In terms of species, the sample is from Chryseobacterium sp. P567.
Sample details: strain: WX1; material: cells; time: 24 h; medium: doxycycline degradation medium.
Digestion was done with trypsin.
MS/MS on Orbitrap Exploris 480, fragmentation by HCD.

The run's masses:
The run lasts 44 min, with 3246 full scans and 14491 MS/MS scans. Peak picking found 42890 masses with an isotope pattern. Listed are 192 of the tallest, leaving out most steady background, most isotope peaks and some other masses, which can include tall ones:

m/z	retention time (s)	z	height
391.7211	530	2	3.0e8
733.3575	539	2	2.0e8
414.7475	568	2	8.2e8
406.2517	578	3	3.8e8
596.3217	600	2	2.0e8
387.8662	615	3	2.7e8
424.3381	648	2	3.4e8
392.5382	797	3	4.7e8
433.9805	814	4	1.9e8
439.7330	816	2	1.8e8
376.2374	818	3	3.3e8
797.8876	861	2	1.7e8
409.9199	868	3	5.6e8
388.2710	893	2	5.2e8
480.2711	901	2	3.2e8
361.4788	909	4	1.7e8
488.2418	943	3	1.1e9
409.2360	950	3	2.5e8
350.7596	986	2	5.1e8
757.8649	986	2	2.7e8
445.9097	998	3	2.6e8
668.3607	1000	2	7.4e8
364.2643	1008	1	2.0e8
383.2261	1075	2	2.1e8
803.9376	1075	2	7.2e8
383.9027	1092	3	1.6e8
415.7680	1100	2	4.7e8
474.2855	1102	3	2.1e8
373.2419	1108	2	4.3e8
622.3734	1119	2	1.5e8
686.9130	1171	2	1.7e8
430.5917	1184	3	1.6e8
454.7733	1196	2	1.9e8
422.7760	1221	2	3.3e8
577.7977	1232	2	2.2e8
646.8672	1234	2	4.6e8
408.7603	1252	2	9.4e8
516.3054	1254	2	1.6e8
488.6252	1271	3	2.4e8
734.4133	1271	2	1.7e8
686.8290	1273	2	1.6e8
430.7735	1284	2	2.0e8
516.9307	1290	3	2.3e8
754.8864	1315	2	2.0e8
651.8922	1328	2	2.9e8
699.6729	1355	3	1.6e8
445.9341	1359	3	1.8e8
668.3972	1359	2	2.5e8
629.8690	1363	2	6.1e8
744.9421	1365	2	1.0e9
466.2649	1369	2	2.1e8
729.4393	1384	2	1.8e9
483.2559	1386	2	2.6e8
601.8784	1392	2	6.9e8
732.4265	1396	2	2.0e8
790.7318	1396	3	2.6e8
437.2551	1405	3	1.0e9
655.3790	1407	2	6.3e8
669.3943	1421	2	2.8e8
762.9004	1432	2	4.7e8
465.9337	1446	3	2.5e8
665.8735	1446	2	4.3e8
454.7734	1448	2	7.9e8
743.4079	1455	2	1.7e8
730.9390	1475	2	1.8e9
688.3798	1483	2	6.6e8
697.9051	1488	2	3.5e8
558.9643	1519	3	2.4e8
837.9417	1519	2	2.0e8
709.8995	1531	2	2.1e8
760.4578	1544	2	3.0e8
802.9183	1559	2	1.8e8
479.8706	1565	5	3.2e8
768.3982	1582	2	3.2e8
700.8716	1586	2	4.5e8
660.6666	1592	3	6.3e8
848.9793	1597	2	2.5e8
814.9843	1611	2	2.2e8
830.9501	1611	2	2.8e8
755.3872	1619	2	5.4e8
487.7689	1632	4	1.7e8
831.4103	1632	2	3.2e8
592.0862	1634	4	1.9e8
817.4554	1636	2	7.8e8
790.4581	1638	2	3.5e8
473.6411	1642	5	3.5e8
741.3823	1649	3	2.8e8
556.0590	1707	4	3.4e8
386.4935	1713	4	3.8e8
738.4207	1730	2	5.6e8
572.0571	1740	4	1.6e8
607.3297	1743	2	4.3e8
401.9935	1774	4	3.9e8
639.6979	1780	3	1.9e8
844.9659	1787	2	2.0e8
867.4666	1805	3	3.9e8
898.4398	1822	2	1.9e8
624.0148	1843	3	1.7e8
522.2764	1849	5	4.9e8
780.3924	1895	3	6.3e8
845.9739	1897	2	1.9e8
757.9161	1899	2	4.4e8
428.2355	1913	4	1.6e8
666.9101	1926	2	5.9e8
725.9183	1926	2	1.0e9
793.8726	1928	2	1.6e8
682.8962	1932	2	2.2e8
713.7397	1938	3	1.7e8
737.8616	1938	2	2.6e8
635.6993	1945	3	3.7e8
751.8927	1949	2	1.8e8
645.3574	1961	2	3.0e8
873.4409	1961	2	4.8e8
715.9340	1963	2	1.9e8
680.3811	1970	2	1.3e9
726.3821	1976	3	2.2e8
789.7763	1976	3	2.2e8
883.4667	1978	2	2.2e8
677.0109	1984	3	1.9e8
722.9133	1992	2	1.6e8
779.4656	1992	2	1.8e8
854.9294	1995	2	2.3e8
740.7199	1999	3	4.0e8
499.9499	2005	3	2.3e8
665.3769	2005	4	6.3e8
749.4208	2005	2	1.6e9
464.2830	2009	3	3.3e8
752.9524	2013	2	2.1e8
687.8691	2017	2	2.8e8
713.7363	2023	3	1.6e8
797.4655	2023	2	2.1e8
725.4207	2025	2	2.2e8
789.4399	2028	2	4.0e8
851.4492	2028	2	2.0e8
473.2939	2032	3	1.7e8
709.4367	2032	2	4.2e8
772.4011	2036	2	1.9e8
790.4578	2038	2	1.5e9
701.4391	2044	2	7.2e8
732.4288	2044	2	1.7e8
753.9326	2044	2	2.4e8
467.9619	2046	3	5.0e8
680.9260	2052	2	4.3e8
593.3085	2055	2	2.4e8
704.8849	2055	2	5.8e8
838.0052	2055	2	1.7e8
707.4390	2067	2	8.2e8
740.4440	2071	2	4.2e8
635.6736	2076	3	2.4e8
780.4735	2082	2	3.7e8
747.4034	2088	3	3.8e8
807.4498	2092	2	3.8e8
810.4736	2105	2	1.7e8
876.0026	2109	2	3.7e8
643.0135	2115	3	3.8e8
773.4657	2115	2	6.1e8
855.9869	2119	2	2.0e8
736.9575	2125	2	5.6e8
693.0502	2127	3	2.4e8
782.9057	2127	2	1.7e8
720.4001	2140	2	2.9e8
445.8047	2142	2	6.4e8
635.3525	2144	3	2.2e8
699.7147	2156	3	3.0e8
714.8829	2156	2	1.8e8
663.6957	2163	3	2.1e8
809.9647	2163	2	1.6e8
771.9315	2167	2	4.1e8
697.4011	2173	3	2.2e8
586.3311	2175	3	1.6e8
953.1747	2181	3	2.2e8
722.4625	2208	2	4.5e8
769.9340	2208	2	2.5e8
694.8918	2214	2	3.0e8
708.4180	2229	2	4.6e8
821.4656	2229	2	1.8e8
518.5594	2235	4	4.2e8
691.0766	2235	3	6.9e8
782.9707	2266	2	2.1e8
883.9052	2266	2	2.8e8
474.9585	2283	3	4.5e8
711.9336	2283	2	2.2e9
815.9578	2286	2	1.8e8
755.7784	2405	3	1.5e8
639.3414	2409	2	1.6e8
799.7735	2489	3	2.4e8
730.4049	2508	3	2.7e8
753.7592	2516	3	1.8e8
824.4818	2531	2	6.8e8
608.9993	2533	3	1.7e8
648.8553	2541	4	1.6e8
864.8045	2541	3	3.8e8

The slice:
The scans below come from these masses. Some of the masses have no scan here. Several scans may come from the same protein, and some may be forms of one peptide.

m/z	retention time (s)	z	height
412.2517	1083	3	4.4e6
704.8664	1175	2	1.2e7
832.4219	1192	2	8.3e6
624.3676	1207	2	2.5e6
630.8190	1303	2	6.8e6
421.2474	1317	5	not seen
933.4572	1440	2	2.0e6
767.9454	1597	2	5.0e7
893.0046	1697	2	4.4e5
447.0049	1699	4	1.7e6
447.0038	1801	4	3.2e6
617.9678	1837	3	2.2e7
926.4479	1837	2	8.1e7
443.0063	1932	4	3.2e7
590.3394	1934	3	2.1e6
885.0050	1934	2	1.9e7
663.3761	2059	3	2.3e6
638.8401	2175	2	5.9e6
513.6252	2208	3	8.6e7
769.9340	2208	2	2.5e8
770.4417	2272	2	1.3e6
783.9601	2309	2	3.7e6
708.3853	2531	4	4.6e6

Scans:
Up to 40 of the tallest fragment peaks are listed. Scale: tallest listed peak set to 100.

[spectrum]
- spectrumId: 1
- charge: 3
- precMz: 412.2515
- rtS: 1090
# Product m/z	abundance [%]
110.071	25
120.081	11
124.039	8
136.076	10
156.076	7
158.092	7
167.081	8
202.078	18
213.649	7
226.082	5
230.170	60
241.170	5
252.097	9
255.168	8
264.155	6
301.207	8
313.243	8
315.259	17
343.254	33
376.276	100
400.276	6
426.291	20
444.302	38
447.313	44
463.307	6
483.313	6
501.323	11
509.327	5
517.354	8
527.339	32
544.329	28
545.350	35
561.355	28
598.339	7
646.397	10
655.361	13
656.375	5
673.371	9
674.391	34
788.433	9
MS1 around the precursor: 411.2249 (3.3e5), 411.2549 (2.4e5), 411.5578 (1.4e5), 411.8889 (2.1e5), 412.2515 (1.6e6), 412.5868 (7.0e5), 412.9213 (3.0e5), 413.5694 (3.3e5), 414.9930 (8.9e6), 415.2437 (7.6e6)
Ions assigned: 376.28 y1, 230.17 tag ion, 447.31 y2, 444.30 b2, 545.35 b3, 674.39 b4, 343.25 b1, 527.34 b3-H2O, 561.36 y3, 544.33 y3-NH3, 426.29 b2-H2O, 315.26 a1, 646.40 a4, 673.37 y4-NH3, 788.43 b5, 517.35 a3, 656.38 b4-H2O
Assignment: [+229.1629]-ITTENAK[+229.1629]
Reliability: 95%
Source protein: TatD family hydrolase (QX233_21545, A0AAJ1R6K5, Chryseobacterium gambrini)

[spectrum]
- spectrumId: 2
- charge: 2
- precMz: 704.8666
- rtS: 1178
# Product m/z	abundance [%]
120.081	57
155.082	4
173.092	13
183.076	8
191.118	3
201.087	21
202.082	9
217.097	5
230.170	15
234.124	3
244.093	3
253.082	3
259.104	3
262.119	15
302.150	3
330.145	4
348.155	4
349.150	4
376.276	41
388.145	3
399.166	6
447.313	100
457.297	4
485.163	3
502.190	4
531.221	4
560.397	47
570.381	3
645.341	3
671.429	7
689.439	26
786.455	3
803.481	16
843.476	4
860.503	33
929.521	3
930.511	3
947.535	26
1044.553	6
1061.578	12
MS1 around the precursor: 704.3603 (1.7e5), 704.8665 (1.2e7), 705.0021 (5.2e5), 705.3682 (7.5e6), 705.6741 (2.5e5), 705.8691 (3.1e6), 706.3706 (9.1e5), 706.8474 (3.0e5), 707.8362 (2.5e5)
Ions assigned: 447.31 y2, 120.08 imm(F), 560.40 y3, 376.28 y1, 860.50 y6, 947.54 y7, 689.44 y4, 201.09 b2, 803.48 y5, 230.17 tag ion, 262.12 FN internal, 173.09 a2, 1061.58 y8, 202.08 NS internal, 183.08 b2-H2O, 671.43 y4-H2O, 1044.55 y8-NH3, 348.16 b3, 330.15 b3-H2O, 843.48 y6-NH3, 531.22 b5-H2O, 349.15 FNS internal, 930.51 y7-NH3, 388.15 SGNE internal, 244.09 NE internal, 234.12 FN-CO internal, 259.10 NSG internal, 929.52 y7-H2O, 786.46 y5-NH3
Assignment: EAFNSGNEIAK[+229.1629]
Reliability: 99%
Source protein: Bifunctional aconitate hydratase 2/2-methylisocitrate dehydratase (EU348_13130, A0A411DP37, Chryseobacterium indologenes)

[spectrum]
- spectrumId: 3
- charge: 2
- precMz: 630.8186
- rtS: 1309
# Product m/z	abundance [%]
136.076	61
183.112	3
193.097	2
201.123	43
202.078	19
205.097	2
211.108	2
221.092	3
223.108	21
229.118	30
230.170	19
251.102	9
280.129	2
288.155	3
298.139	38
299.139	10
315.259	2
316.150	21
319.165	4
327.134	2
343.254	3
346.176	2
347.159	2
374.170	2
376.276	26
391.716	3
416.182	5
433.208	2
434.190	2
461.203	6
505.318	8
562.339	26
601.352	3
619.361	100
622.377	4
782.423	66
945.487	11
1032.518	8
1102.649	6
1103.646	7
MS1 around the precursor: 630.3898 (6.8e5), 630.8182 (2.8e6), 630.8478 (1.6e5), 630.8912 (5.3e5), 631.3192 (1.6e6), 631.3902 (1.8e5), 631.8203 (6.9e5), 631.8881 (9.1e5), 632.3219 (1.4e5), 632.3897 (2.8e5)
Ions assigned: 619.36 y4, 782.42 y5, 136.08 imm(Y), 201.12 a2, 298.14 b3-H2O, 229.12 b2, 376.28 y1, 562.34 y3, 223.11 SY-CO internal, 316.15 b3, 230.17 tag ion, 945.49 y6, 299.14 YY-CO internal, 251.10 SY internal, 1032.52 y7, 505.32 y2, 461.20 b4-H2O, 221.09 YG internal, 391.72 y5^2+, 601.35 y4-H2O, 288.16 a3, 211.11 b2-H2O, 327.13 YY internal, 193.10 YG-CO internal
Assignment: DLSYYGGEK[+229.1629]
Reliability: 99%
Source protein: Bifunctional aconitate hydratase 2/2-methylisocitrate dehydratase (EU348_13130, A0A411DP37, Chryseobacterium indologenes)

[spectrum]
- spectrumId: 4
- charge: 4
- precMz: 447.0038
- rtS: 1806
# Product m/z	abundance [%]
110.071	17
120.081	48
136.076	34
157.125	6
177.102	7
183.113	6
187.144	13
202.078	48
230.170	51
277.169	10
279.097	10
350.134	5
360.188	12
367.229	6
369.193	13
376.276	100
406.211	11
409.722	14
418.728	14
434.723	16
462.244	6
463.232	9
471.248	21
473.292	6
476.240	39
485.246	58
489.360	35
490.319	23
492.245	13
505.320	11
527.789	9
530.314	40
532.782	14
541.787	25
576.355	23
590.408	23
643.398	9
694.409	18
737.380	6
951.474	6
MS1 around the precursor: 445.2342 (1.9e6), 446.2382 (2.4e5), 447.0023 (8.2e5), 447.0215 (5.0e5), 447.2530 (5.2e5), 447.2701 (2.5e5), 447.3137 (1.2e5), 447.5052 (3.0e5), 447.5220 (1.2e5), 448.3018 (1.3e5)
Ions assigned: 376.28 y1, 230.17 tag ion, 576.36 y3, 110.07 imm(H), 418.73 b6^2+, 409.72 b6-H2O^2+, 369.19 b5^2+, 492.25 b7^2+, 360.19 b5-H2O^2+, 505.32 y2, 367.23 b1, 737.38 b5
Assignment: [+229.1629]-HPDASVM[+15.9949]LIAEK[+229.1629]
Reliability: 99%
Source protein: Bifunctional aconitate hydratase 2/2-methylisocitrate dehydratase (EU348_13130, A0A411DP37, Chryseobacterium indologenes)

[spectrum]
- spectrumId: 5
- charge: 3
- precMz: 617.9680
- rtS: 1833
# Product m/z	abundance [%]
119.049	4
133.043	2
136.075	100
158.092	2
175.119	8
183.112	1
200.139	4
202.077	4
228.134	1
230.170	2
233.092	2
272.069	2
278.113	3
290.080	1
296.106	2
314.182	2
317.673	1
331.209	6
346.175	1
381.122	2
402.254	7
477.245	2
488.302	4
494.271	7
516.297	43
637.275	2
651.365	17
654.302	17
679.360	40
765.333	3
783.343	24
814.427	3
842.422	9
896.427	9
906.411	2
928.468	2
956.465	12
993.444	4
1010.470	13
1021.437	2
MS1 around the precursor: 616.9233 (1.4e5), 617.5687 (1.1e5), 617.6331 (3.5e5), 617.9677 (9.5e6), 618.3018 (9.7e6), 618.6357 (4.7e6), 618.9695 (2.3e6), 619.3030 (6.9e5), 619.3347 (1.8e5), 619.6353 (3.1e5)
Ions assigned: 136.08 imm(Y), 516.30 b3, 679.36 b4, 783.34 y6, 654.30 y5, 651.37 a4, 1010.47 y8, 956.47 b6, 842.42 b5, 896.43 y7, 175.12 y1, 494.27 y4, 402.25 b2, 331.21 y3, 488.30 a3, 200.14 NI-CO internal, 993.44 y8-NH3, 278.11 NY internal, 765.33 y6-H2O, 814.43 a5, 928.47 a6, 230.17 tag ion, 381.12 C[+57.0215]YG internal, 314.18 y3-NH3, 477.25 y4-NH3, 133.04 imm(C(cam)), 158.09 y1-NH3, 637.28 y5-NH3, 272.07 EC[+57.0215]-H2O internal, 290.08 EC[+57.0215] internal, 228.13 NI internal
Assignment: [+229.1629]-TANYYNIEC[+57.0215]YGVR
Reliability: 99%
Source protein: ATP-dependent 6-phosphofructokinase (pfkA, A0A1Z3W4I4, Chryseobacterium indologenes)

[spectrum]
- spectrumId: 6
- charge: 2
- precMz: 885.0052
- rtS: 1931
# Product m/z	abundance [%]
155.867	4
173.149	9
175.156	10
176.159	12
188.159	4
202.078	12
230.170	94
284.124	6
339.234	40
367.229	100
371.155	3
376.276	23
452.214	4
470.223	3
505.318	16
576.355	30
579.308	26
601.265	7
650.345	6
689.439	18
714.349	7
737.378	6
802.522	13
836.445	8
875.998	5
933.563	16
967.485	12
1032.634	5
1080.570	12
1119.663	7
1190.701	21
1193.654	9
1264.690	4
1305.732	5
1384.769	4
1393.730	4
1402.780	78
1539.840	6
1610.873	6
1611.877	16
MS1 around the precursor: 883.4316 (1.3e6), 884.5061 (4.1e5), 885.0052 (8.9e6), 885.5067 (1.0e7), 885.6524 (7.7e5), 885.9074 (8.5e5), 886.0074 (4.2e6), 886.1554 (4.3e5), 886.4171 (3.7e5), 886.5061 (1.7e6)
Against scan 4, this peptide measures about 15.99 Da lighter. Shared peaks include that scan's b1, b5, y1, y2 and y3.
Ions assigned: 367.23 b1, 230.17 tag ion, 1402.78 y11, 339.23 a1, 576.36 y3, 579.31 b3, 376.28 y1, 1190.70 y9, 689.44 y4, 505.32 y2, 933.56 y6, 802.52 y5, 1080.57 b8, 967.49 b7, 1193.65 b9, 836.45 b6, 601.27 PDASVM internal, 1119.66 y8, 737.38 b5, 650.35 b4, 284.12 PDA internal, 1032.63 y7, 876.00 p-H2O^2+, 1305.73 y10, 1264.69 b10, 1384.77 y11-H2O, 1393.73 b11, 470.22 PDASV internal, 371.16 PDAS internal
Assignment: [+229.1629]-HPDASVMLIAEK[+229.1629]
Reliability: 99%
Source protein: Bifunctional aconitate hydratase 2/2-methylisocitrate dehydratase (EU348_13130, A0A411DP37, Chryseobacterium indologenes)

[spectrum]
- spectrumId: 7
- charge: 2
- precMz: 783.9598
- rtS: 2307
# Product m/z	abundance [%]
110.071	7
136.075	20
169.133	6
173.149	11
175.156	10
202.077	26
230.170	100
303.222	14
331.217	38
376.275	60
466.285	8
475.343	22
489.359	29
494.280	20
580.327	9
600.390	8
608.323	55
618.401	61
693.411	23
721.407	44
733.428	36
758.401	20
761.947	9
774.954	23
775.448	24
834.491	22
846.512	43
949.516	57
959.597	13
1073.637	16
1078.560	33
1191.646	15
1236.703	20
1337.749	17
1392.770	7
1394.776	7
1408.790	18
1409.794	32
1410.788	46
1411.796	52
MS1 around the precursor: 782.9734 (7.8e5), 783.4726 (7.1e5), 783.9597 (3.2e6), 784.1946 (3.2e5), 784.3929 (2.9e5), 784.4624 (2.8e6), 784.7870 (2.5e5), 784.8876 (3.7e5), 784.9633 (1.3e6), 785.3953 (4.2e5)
Ions assigned: 230.17 tag ion, 618.40 y3, 376.28 y1, 949.52 b6, 608.32 b3, 721.41 b4, 846.51 y5, 331.22 b1, 733.43 y4, 1078.56 b7, 489.36 y2, 775.45 p-NH3^2+, 693.41 a4, 774.95 p-H2O^2+, 834.49 b5, 494.28 b2, 1236.70 y8, 136.08 imm(Y), 1073.64 y7, 1191.65 b8, 303.22 a1, 959.60 y6, 580.33 a3, 466.29 a2, 600.39 y3-H2O
Assignment: [+229.1629]-TYNIIDELK[+229.1629]
Reliability: 99%
Source protein: Bifunctional aconitate hydratase 2/2-methylisocitrate dehydratase (EU348_13130, A0A411DP37, Chryseobacterium indologenes)

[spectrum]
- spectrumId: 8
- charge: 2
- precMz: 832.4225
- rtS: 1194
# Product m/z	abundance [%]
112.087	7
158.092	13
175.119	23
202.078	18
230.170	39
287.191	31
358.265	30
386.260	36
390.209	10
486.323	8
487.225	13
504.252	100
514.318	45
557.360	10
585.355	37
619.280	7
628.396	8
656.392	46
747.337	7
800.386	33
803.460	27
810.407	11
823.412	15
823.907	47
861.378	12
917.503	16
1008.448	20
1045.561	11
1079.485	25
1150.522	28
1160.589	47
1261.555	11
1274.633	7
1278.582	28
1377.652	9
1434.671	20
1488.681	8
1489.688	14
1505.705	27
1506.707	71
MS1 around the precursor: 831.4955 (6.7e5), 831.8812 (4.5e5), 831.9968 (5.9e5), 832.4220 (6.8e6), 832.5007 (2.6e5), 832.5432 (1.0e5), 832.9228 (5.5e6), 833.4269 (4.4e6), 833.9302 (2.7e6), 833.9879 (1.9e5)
Ions assigned: 504.25 y5, 823.91 p-NH3^2+, 1160.59 b9, 656.39 b5, 514.32 b3, 230.17 tag ion, 585.36 b4, 386.26 b2, 287.19 b1, 358.27 a2, 1150.52 y11, 1278.58 y12, 803.46 b6, 1079.49 y10, 175.12 y1, 1008.45 y9, 917.50 b7, 823.41 p-H2O^2+, 487.23 y5-NH3, 158.09 y1-NH3, 861.38 y8, 1045.56 b8, 1261.56 y12-NH3, 390.21 y4, 557.36 a4, 1377.65 y13, 628.40 a5, 486.32 a3, 747.34 y7, 619.28 y6, 1274.63 b10, 112.09 imm(R-NH3)
Assignment: [+229.1629]-GVQAAFNQDNGTGR
Reliability: 99%
Source protein: Carboxypeptidase Q (EU348_01100, A0A411DHJ9, Chryseobacterium indologenes)

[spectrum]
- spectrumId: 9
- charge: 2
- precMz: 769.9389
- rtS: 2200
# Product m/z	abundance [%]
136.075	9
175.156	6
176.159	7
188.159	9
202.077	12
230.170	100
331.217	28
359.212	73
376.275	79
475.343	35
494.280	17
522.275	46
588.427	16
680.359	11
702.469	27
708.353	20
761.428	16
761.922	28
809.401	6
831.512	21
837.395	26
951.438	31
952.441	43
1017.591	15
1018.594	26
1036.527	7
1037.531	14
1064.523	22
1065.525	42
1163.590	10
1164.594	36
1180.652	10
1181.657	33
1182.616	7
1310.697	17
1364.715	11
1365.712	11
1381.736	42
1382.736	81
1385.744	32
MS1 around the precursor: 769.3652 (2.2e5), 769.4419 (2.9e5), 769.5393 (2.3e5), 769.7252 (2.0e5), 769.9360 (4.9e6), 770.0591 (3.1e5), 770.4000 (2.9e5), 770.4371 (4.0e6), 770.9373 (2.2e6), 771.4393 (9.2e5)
Ions assigned: 230.17 tag ion, 376.28 y1, 359.21 b1, 522.28 b2, 475.34 y2, 951.44 b5, 331.22 a1, 702.47 y4, 837.40 b4, 1064.52 b6, 831.51 y5, 708.35 b3, 494.28 a2, 588.43 y3, 1017.59 y6, 680.36 a3, 1180.65 y7, 1163.59 b7, 136.08 imm(Y), 1036.53 a6, 809.40 a4
Assignment: [+229.1629]-EYWENLVK[+229.1629]
Reliability: 90%
Source protein: 3-oxoacyl-[acyl-carrier-protein] synthase 2 (fabF, A0A1Z3W4X1, Chryseobacterium indologenes)

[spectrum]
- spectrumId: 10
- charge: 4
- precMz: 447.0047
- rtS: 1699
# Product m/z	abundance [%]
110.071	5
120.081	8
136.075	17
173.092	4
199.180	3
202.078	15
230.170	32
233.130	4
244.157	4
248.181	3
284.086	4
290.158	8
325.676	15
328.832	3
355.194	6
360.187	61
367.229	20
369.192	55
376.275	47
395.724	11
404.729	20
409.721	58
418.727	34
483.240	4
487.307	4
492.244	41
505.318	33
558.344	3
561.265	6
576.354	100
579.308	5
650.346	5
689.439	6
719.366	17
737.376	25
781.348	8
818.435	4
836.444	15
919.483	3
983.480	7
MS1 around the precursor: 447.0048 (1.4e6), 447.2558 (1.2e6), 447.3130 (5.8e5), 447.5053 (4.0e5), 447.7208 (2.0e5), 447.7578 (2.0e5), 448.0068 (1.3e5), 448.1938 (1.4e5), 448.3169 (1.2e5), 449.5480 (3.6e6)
The same precursor as scan 4, but 2 min earlier. The peaks in common include that scan's b1, b5, b5^2+, b6^2+, b7^2+, y1, y2 and y3.
Ions assigned: 576.35 y3, 360.19 b5-H2O^2+, 409.72 b6-H2O^2+, 369.19 b5^2+, 376.28 y1, 492.24 b7^2+, 418.73 b6^2+, 505.32 y2, 230.17 tag ion, 737.38 b5, 367.23 b1, 719.37 b5-H2O, 325.68 b4^2+, 836.44 b6, 290.16 b3^2+, 983.48 b7, 689.44 y4, 110.07 imm(H), 650.35 b4, 579.31 b3, 487.31 y2-H2O, 483.24 b7-H2O^2+, 244.16 y2-H2O^2+, 818.44 b6-H2O, 558.34 y3-H2O, 919.48 b7-CH4SO
Assignment: [+229.1629]-HPDASVM[+15.9949]LIAEK[+229.1629]
Reliability: 99%
Source protein: Bifunctional aconitate hydratase 2/2-methylisocitrate dehydratase (EU348_13130, A0A411DP37, Chryseobacterium indologenes)

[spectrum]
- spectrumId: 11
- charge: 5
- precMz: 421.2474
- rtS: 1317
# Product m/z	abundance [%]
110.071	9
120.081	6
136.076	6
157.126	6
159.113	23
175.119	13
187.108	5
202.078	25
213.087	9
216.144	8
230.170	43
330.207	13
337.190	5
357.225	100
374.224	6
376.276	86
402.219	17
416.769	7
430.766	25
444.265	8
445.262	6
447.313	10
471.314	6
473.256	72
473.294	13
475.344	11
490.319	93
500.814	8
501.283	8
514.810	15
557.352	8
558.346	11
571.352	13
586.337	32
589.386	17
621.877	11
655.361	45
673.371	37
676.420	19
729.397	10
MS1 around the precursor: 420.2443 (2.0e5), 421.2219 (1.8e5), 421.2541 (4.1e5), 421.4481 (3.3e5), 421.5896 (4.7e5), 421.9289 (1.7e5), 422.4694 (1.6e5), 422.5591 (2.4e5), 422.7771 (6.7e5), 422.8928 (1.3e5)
Ions assigned: 376.28 y1, 230.17 tag ion, 430.77 b4^2+, 514.81 b6^2+, 571.35 b7^2+, 621.88 b8^2+, 447.31 y2, 374.22 b2
Assignment: [+229.1629]-SGEK[+229.1629]PALTPDSNAK[+229.1629]
Reliability: 90%
Source protein: a variant or close relative of Bifunctional aconitate hydratase 2/2-methylisocitrate dehydratase (EU348_13130, A0A411DP37, Chryseobacterium indologenes)

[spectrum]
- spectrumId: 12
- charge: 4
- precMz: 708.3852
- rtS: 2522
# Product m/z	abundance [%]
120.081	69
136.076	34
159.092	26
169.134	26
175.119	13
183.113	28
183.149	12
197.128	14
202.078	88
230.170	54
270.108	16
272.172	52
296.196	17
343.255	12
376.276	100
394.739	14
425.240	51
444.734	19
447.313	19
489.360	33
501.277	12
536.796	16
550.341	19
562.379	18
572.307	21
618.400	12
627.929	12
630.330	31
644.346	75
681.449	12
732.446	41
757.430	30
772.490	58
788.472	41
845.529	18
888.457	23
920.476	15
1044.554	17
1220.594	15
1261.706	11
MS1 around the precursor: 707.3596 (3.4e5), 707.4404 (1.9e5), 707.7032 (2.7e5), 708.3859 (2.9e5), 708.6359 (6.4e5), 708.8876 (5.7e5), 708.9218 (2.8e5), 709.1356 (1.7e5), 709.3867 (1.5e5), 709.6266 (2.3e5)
Ions assigned: 376.28 y1, 230.17 tag ion, 788.47 y5, 888.46 b8, 562.38 y3, 394.74 y5^2+
Assignment: [+229.1629]-GADSGTVALALATGEASMPIPESVK[+229.1629]
Reliability: 60%
Source protein: Bifunctional aconitate hydratase 2/2-methylisocitrate dehydratase (EU348_13130, A0A411DP37, Chryseobacterium indologenes), if the peptide is right

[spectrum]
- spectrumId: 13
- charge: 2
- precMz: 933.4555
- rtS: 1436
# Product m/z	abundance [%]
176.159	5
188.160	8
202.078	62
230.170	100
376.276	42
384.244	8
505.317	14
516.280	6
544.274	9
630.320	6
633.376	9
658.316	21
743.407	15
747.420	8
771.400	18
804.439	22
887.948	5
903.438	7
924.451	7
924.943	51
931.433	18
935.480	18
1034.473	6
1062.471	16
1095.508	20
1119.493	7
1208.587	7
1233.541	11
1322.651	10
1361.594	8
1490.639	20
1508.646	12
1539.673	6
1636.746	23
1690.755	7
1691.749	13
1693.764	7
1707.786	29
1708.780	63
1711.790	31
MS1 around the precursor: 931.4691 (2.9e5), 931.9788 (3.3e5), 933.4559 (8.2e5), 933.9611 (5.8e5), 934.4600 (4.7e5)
Ions assigned: 230.17 tag ion, 924.94 p-NH3^2+, 376.28 y1, 804.44 y5, 658.32 b4, 1095.51 y7, 1490.64 b11, 931.43 b6, 935.48 y6, 771.40 b5, 1062.47 b7, 743.41 a5, 505.32 y2, 1233.54 b9, 544.27 b3, 633.38 y3, 1361.59 b10, 384.24 b2, 747.42 y4, 924.45 p-H2O^2+, 1208.59 y8, 1119.49 b8, 903.44 a6, 516.28 a3, 630.32 a4, 1034.47 a7
Assignment: [+229.1629]-PGC[+57.0215]NLC[+57.0215]MGNQEK[+229.1629]
Reliability: 99%
Source protein: Bifunctional aconitate hydratase 2/2-methylisocitrate dehydratase (EU348_13130, A0A411DP37, Chryseobacterium indologenes)

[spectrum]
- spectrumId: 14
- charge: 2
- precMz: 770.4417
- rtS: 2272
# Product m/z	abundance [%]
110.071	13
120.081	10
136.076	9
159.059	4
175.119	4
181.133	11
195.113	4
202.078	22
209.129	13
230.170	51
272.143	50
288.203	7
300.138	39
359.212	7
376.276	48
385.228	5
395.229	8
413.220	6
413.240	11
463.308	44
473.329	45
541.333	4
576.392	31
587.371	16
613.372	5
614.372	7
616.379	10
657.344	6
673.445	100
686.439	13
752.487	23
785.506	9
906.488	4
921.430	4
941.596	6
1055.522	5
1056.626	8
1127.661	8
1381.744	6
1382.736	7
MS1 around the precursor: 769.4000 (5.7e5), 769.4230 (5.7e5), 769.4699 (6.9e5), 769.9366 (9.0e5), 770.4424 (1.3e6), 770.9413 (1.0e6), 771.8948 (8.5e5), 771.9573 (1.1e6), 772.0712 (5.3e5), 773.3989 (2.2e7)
Ions assigned: none made
Assignment: not identified

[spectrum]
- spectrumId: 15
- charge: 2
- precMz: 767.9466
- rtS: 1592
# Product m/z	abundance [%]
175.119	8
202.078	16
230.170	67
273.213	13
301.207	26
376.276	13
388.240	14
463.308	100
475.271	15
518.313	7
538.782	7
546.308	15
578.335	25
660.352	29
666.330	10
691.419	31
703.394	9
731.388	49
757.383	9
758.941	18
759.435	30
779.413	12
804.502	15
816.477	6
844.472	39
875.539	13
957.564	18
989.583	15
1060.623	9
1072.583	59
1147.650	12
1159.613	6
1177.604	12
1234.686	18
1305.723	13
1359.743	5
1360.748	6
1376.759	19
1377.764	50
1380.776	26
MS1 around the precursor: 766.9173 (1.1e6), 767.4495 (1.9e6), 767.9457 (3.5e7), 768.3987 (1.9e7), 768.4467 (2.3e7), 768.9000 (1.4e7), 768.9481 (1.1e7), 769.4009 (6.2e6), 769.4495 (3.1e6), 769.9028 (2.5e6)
Ions assigned: 463.31 y2, 230.17 tag ion, 1072.58 b9, 731.39 b6, 844.47 b7, 691.42 y4, 759.44 p-NH3^2+, 660.35 b5, 301.21 b1, 578.34 y3, 1234.69 y10, 957.56 b8, 758.94 p-H2O^2+, 546.31 b4, 804.50 y5, 989.58 y7, 475.27 b3, 388.24 b2, 376.28 y1, 273.21 a1, 875.54 y6, 1147.65 y9, 703.39 a6, 1060.62 y8, 518.31 a4, 1159.61 b10, 816.48 a7
Assignment: [+229.1629]-ASSANAIIDSK[+229.1629]
Reliability: 50%
Other contenders: [+229.1629]-ASSANALIDSK[+229.1629], probability 50%
I/L variants: identical fragment masses.
Source protein: 3-oxoacyl-[acyl-carrier-protein] synthase 2 (fabF, A0A1Z3W4X1, Chryseobacterium indologenes)

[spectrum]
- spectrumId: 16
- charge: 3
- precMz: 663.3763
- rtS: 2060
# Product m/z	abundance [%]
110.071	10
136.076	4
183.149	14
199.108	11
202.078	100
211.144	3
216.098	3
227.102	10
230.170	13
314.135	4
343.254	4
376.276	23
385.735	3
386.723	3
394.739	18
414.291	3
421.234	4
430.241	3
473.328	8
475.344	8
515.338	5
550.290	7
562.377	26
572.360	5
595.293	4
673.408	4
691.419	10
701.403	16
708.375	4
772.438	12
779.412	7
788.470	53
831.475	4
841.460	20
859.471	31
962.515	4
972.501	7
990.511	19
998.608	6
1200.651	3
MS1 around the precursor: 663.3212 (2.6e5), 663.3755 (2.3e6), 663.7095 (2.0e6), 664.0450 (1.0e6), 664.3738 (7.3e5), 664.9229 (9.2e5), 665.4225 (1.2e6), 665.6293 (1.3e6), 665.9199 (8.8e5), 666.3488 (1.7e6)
Ions assigned: 788.47 y5, 859.47 b7, 562.38 y3, 376.28 y1, 841.46 b7-H2O, 990.51 b8, 394.74 y5^2+, 701.40 b5, 183.15 PI-CO internal, 230.17 tag ion, 772.44 b6, 199.11 PE-CO internal, 691.42 y4, 227.10 PE internal, 475.34 y2, 972.50 b8-H2O, 779.41 y13-NH3^2+, 998.61 y7, 572.36 b4, 515.34 b3, 673.41 y4-H2O, 314.14 PES internal, 962.52 a8, 343.25 b1, 831.48 a7, 414.29 b2, 211.14 PI internal, 1200.65 b10, 385.74 y5-H2O^2+
Assignment: [+229.1629]-LATGEASMPIPESVK[+229.1629]
Reliability: 99%
Source protein: Bifunctional aconitate hydratase 2/2-methylisocitrate dehydratase (EU348_13130, A0A411DP37, Chryseobacterium indologenes)

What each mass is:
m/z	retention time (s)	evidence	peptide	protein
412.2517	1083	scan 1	[+229.1629]-ITTENAK[+229.1629]	TatD family hydrolase (A0AAJ1R6K5)
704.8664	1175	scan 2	EAFNSGNEIAK[+229.1629]	Bifunctional aconitate hydratase 2/2-methylisocitrate dehydratase (A0A411DP37)
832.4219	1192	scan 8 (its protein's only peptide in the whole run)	[+229.1629]-GVQAAFNQDNGTGR	Carboxypeptidase Q (A0A411DHJ9) (rests on one peptide)
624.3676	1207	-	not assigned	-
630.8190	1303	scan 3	DLSYYGGEK[+229.1629]	Bifunctional aconitate hydratase 2/2-methylisocitrate dehydratase (A0A411DP37)
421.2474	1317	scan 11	[+229.1629]-SGEK[+229.1629]PALTPDSNAK[+229.1629]	a variant or close relative of Bifunctional aconitate hydratase 2/2-methylisocitrate dehydratase (A0A411DP37)
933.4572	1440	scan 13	[+229.1629]-PGC[+57.0215]NLC[+57.0215]MGNQEK[+229.1629]	Bifunctional aconitate hydratase 2/2-methylisocitrate dehydratase (A0A411DP37)
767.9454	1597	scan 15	[+229.1629]-ASSANAIIDSK[+229.1629] (I or L uncertain)	fabF
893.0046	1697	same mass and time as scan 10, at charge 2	[+229.1629]-HPDASVM[+15.9949]LIAEK[+229.1629]	Bifunctional aconitate hydratase 2/2-methylisocitrate dehydratase (A0A411DP37)
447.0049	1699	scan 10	[+229.1629]-HPDASVM[+15.9949]LIAEK[+229.1629]	Bifunctional aconitate hydratase 2/2-methylisocitrate dehydratase (A0A411DP37)
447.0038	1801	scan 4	[+229.1629]-HPDASVM[+15.9949]LIAEK[+229.1629]	Bifunctional aconitate hydratase 2/2-methylisocitrate dehydratase (A0A411DP37)
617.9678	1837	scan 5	[+229.1629]-TANYYNIEC[+57.0215]YGVR	pfkA
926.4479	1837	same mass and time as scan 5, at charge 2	[+229.1629]-TANYYNIEC[+57.0215]YGVR	pfkA
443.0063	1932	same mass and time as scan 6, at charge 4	[+229.1629]-HPDASVMLIAEK[+229.1629]	Bifunctional aconitate hydratase 2/2-methylisocitrate dehydratase (A0A411DP37)
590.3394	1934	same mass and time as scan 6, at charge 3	[+229.1629]-HPDASVMLIAEK[+229.1629]	Bifunctional aconitate hydratase 2/2-methylisocitrate dehydratase (A0A411DP37)
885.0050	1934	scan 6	[+229.1629]-HPDASVMLIAEK[+229.1629]	Bifunctional aconitate hydratase 2/2-methylisocitrate dehydratase (A0A411DP37)
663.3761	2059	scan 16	[+229.1629]-LATGEASMPIPESVK[+229.1629]	Bifunctional aconitate hydratase 2/2-methylisocitrate dehydratase (A0A411DP37)
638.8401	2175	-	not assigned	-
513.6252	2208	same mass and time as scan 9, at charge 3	[+229.1629]-EYWENLVK[+229.1629]	fabF
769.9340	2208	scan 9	[+229.1629]-EYWENLVK[+229.1629]	fabF
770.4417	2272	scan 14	not assigned	-
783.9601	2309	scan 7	[+229.1629]-TYNIIDELK[+229.1629]	Bifunctional aconitate hydratase 2/2-methylisocitrate dehydratase (A0A411DP37)
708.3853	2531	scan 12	[+229.1629]-GADSGTVALALATGEASMPIPESVK[+229.1629] (uncertain)	Bifunctional aconitate hydratase 2/2-methylisocitrate dehydratase (A0A411DP37), if the peptide is right

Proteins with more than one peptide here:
- Scans 2, 3, 4, 6, 7, 10, 11, 13 and 16: 7 peptides of Bifunctional aconitate hydratase 2/2-methylisocitrate dehydratase (EU348_13130, A0A411DP37, Chryseobacterium indologenes) or of its close relatives. Scan 12 may belong here too.
- Scans 9 and 15: 2 peptides of 3-oxoacyl-[acyl-carrier-protein] synthase 2 (fabF, A0A1Z3W4X1, Chryseobacterium indologenes). These scans cover residues 23-30 and 165-175 of its 414 residues.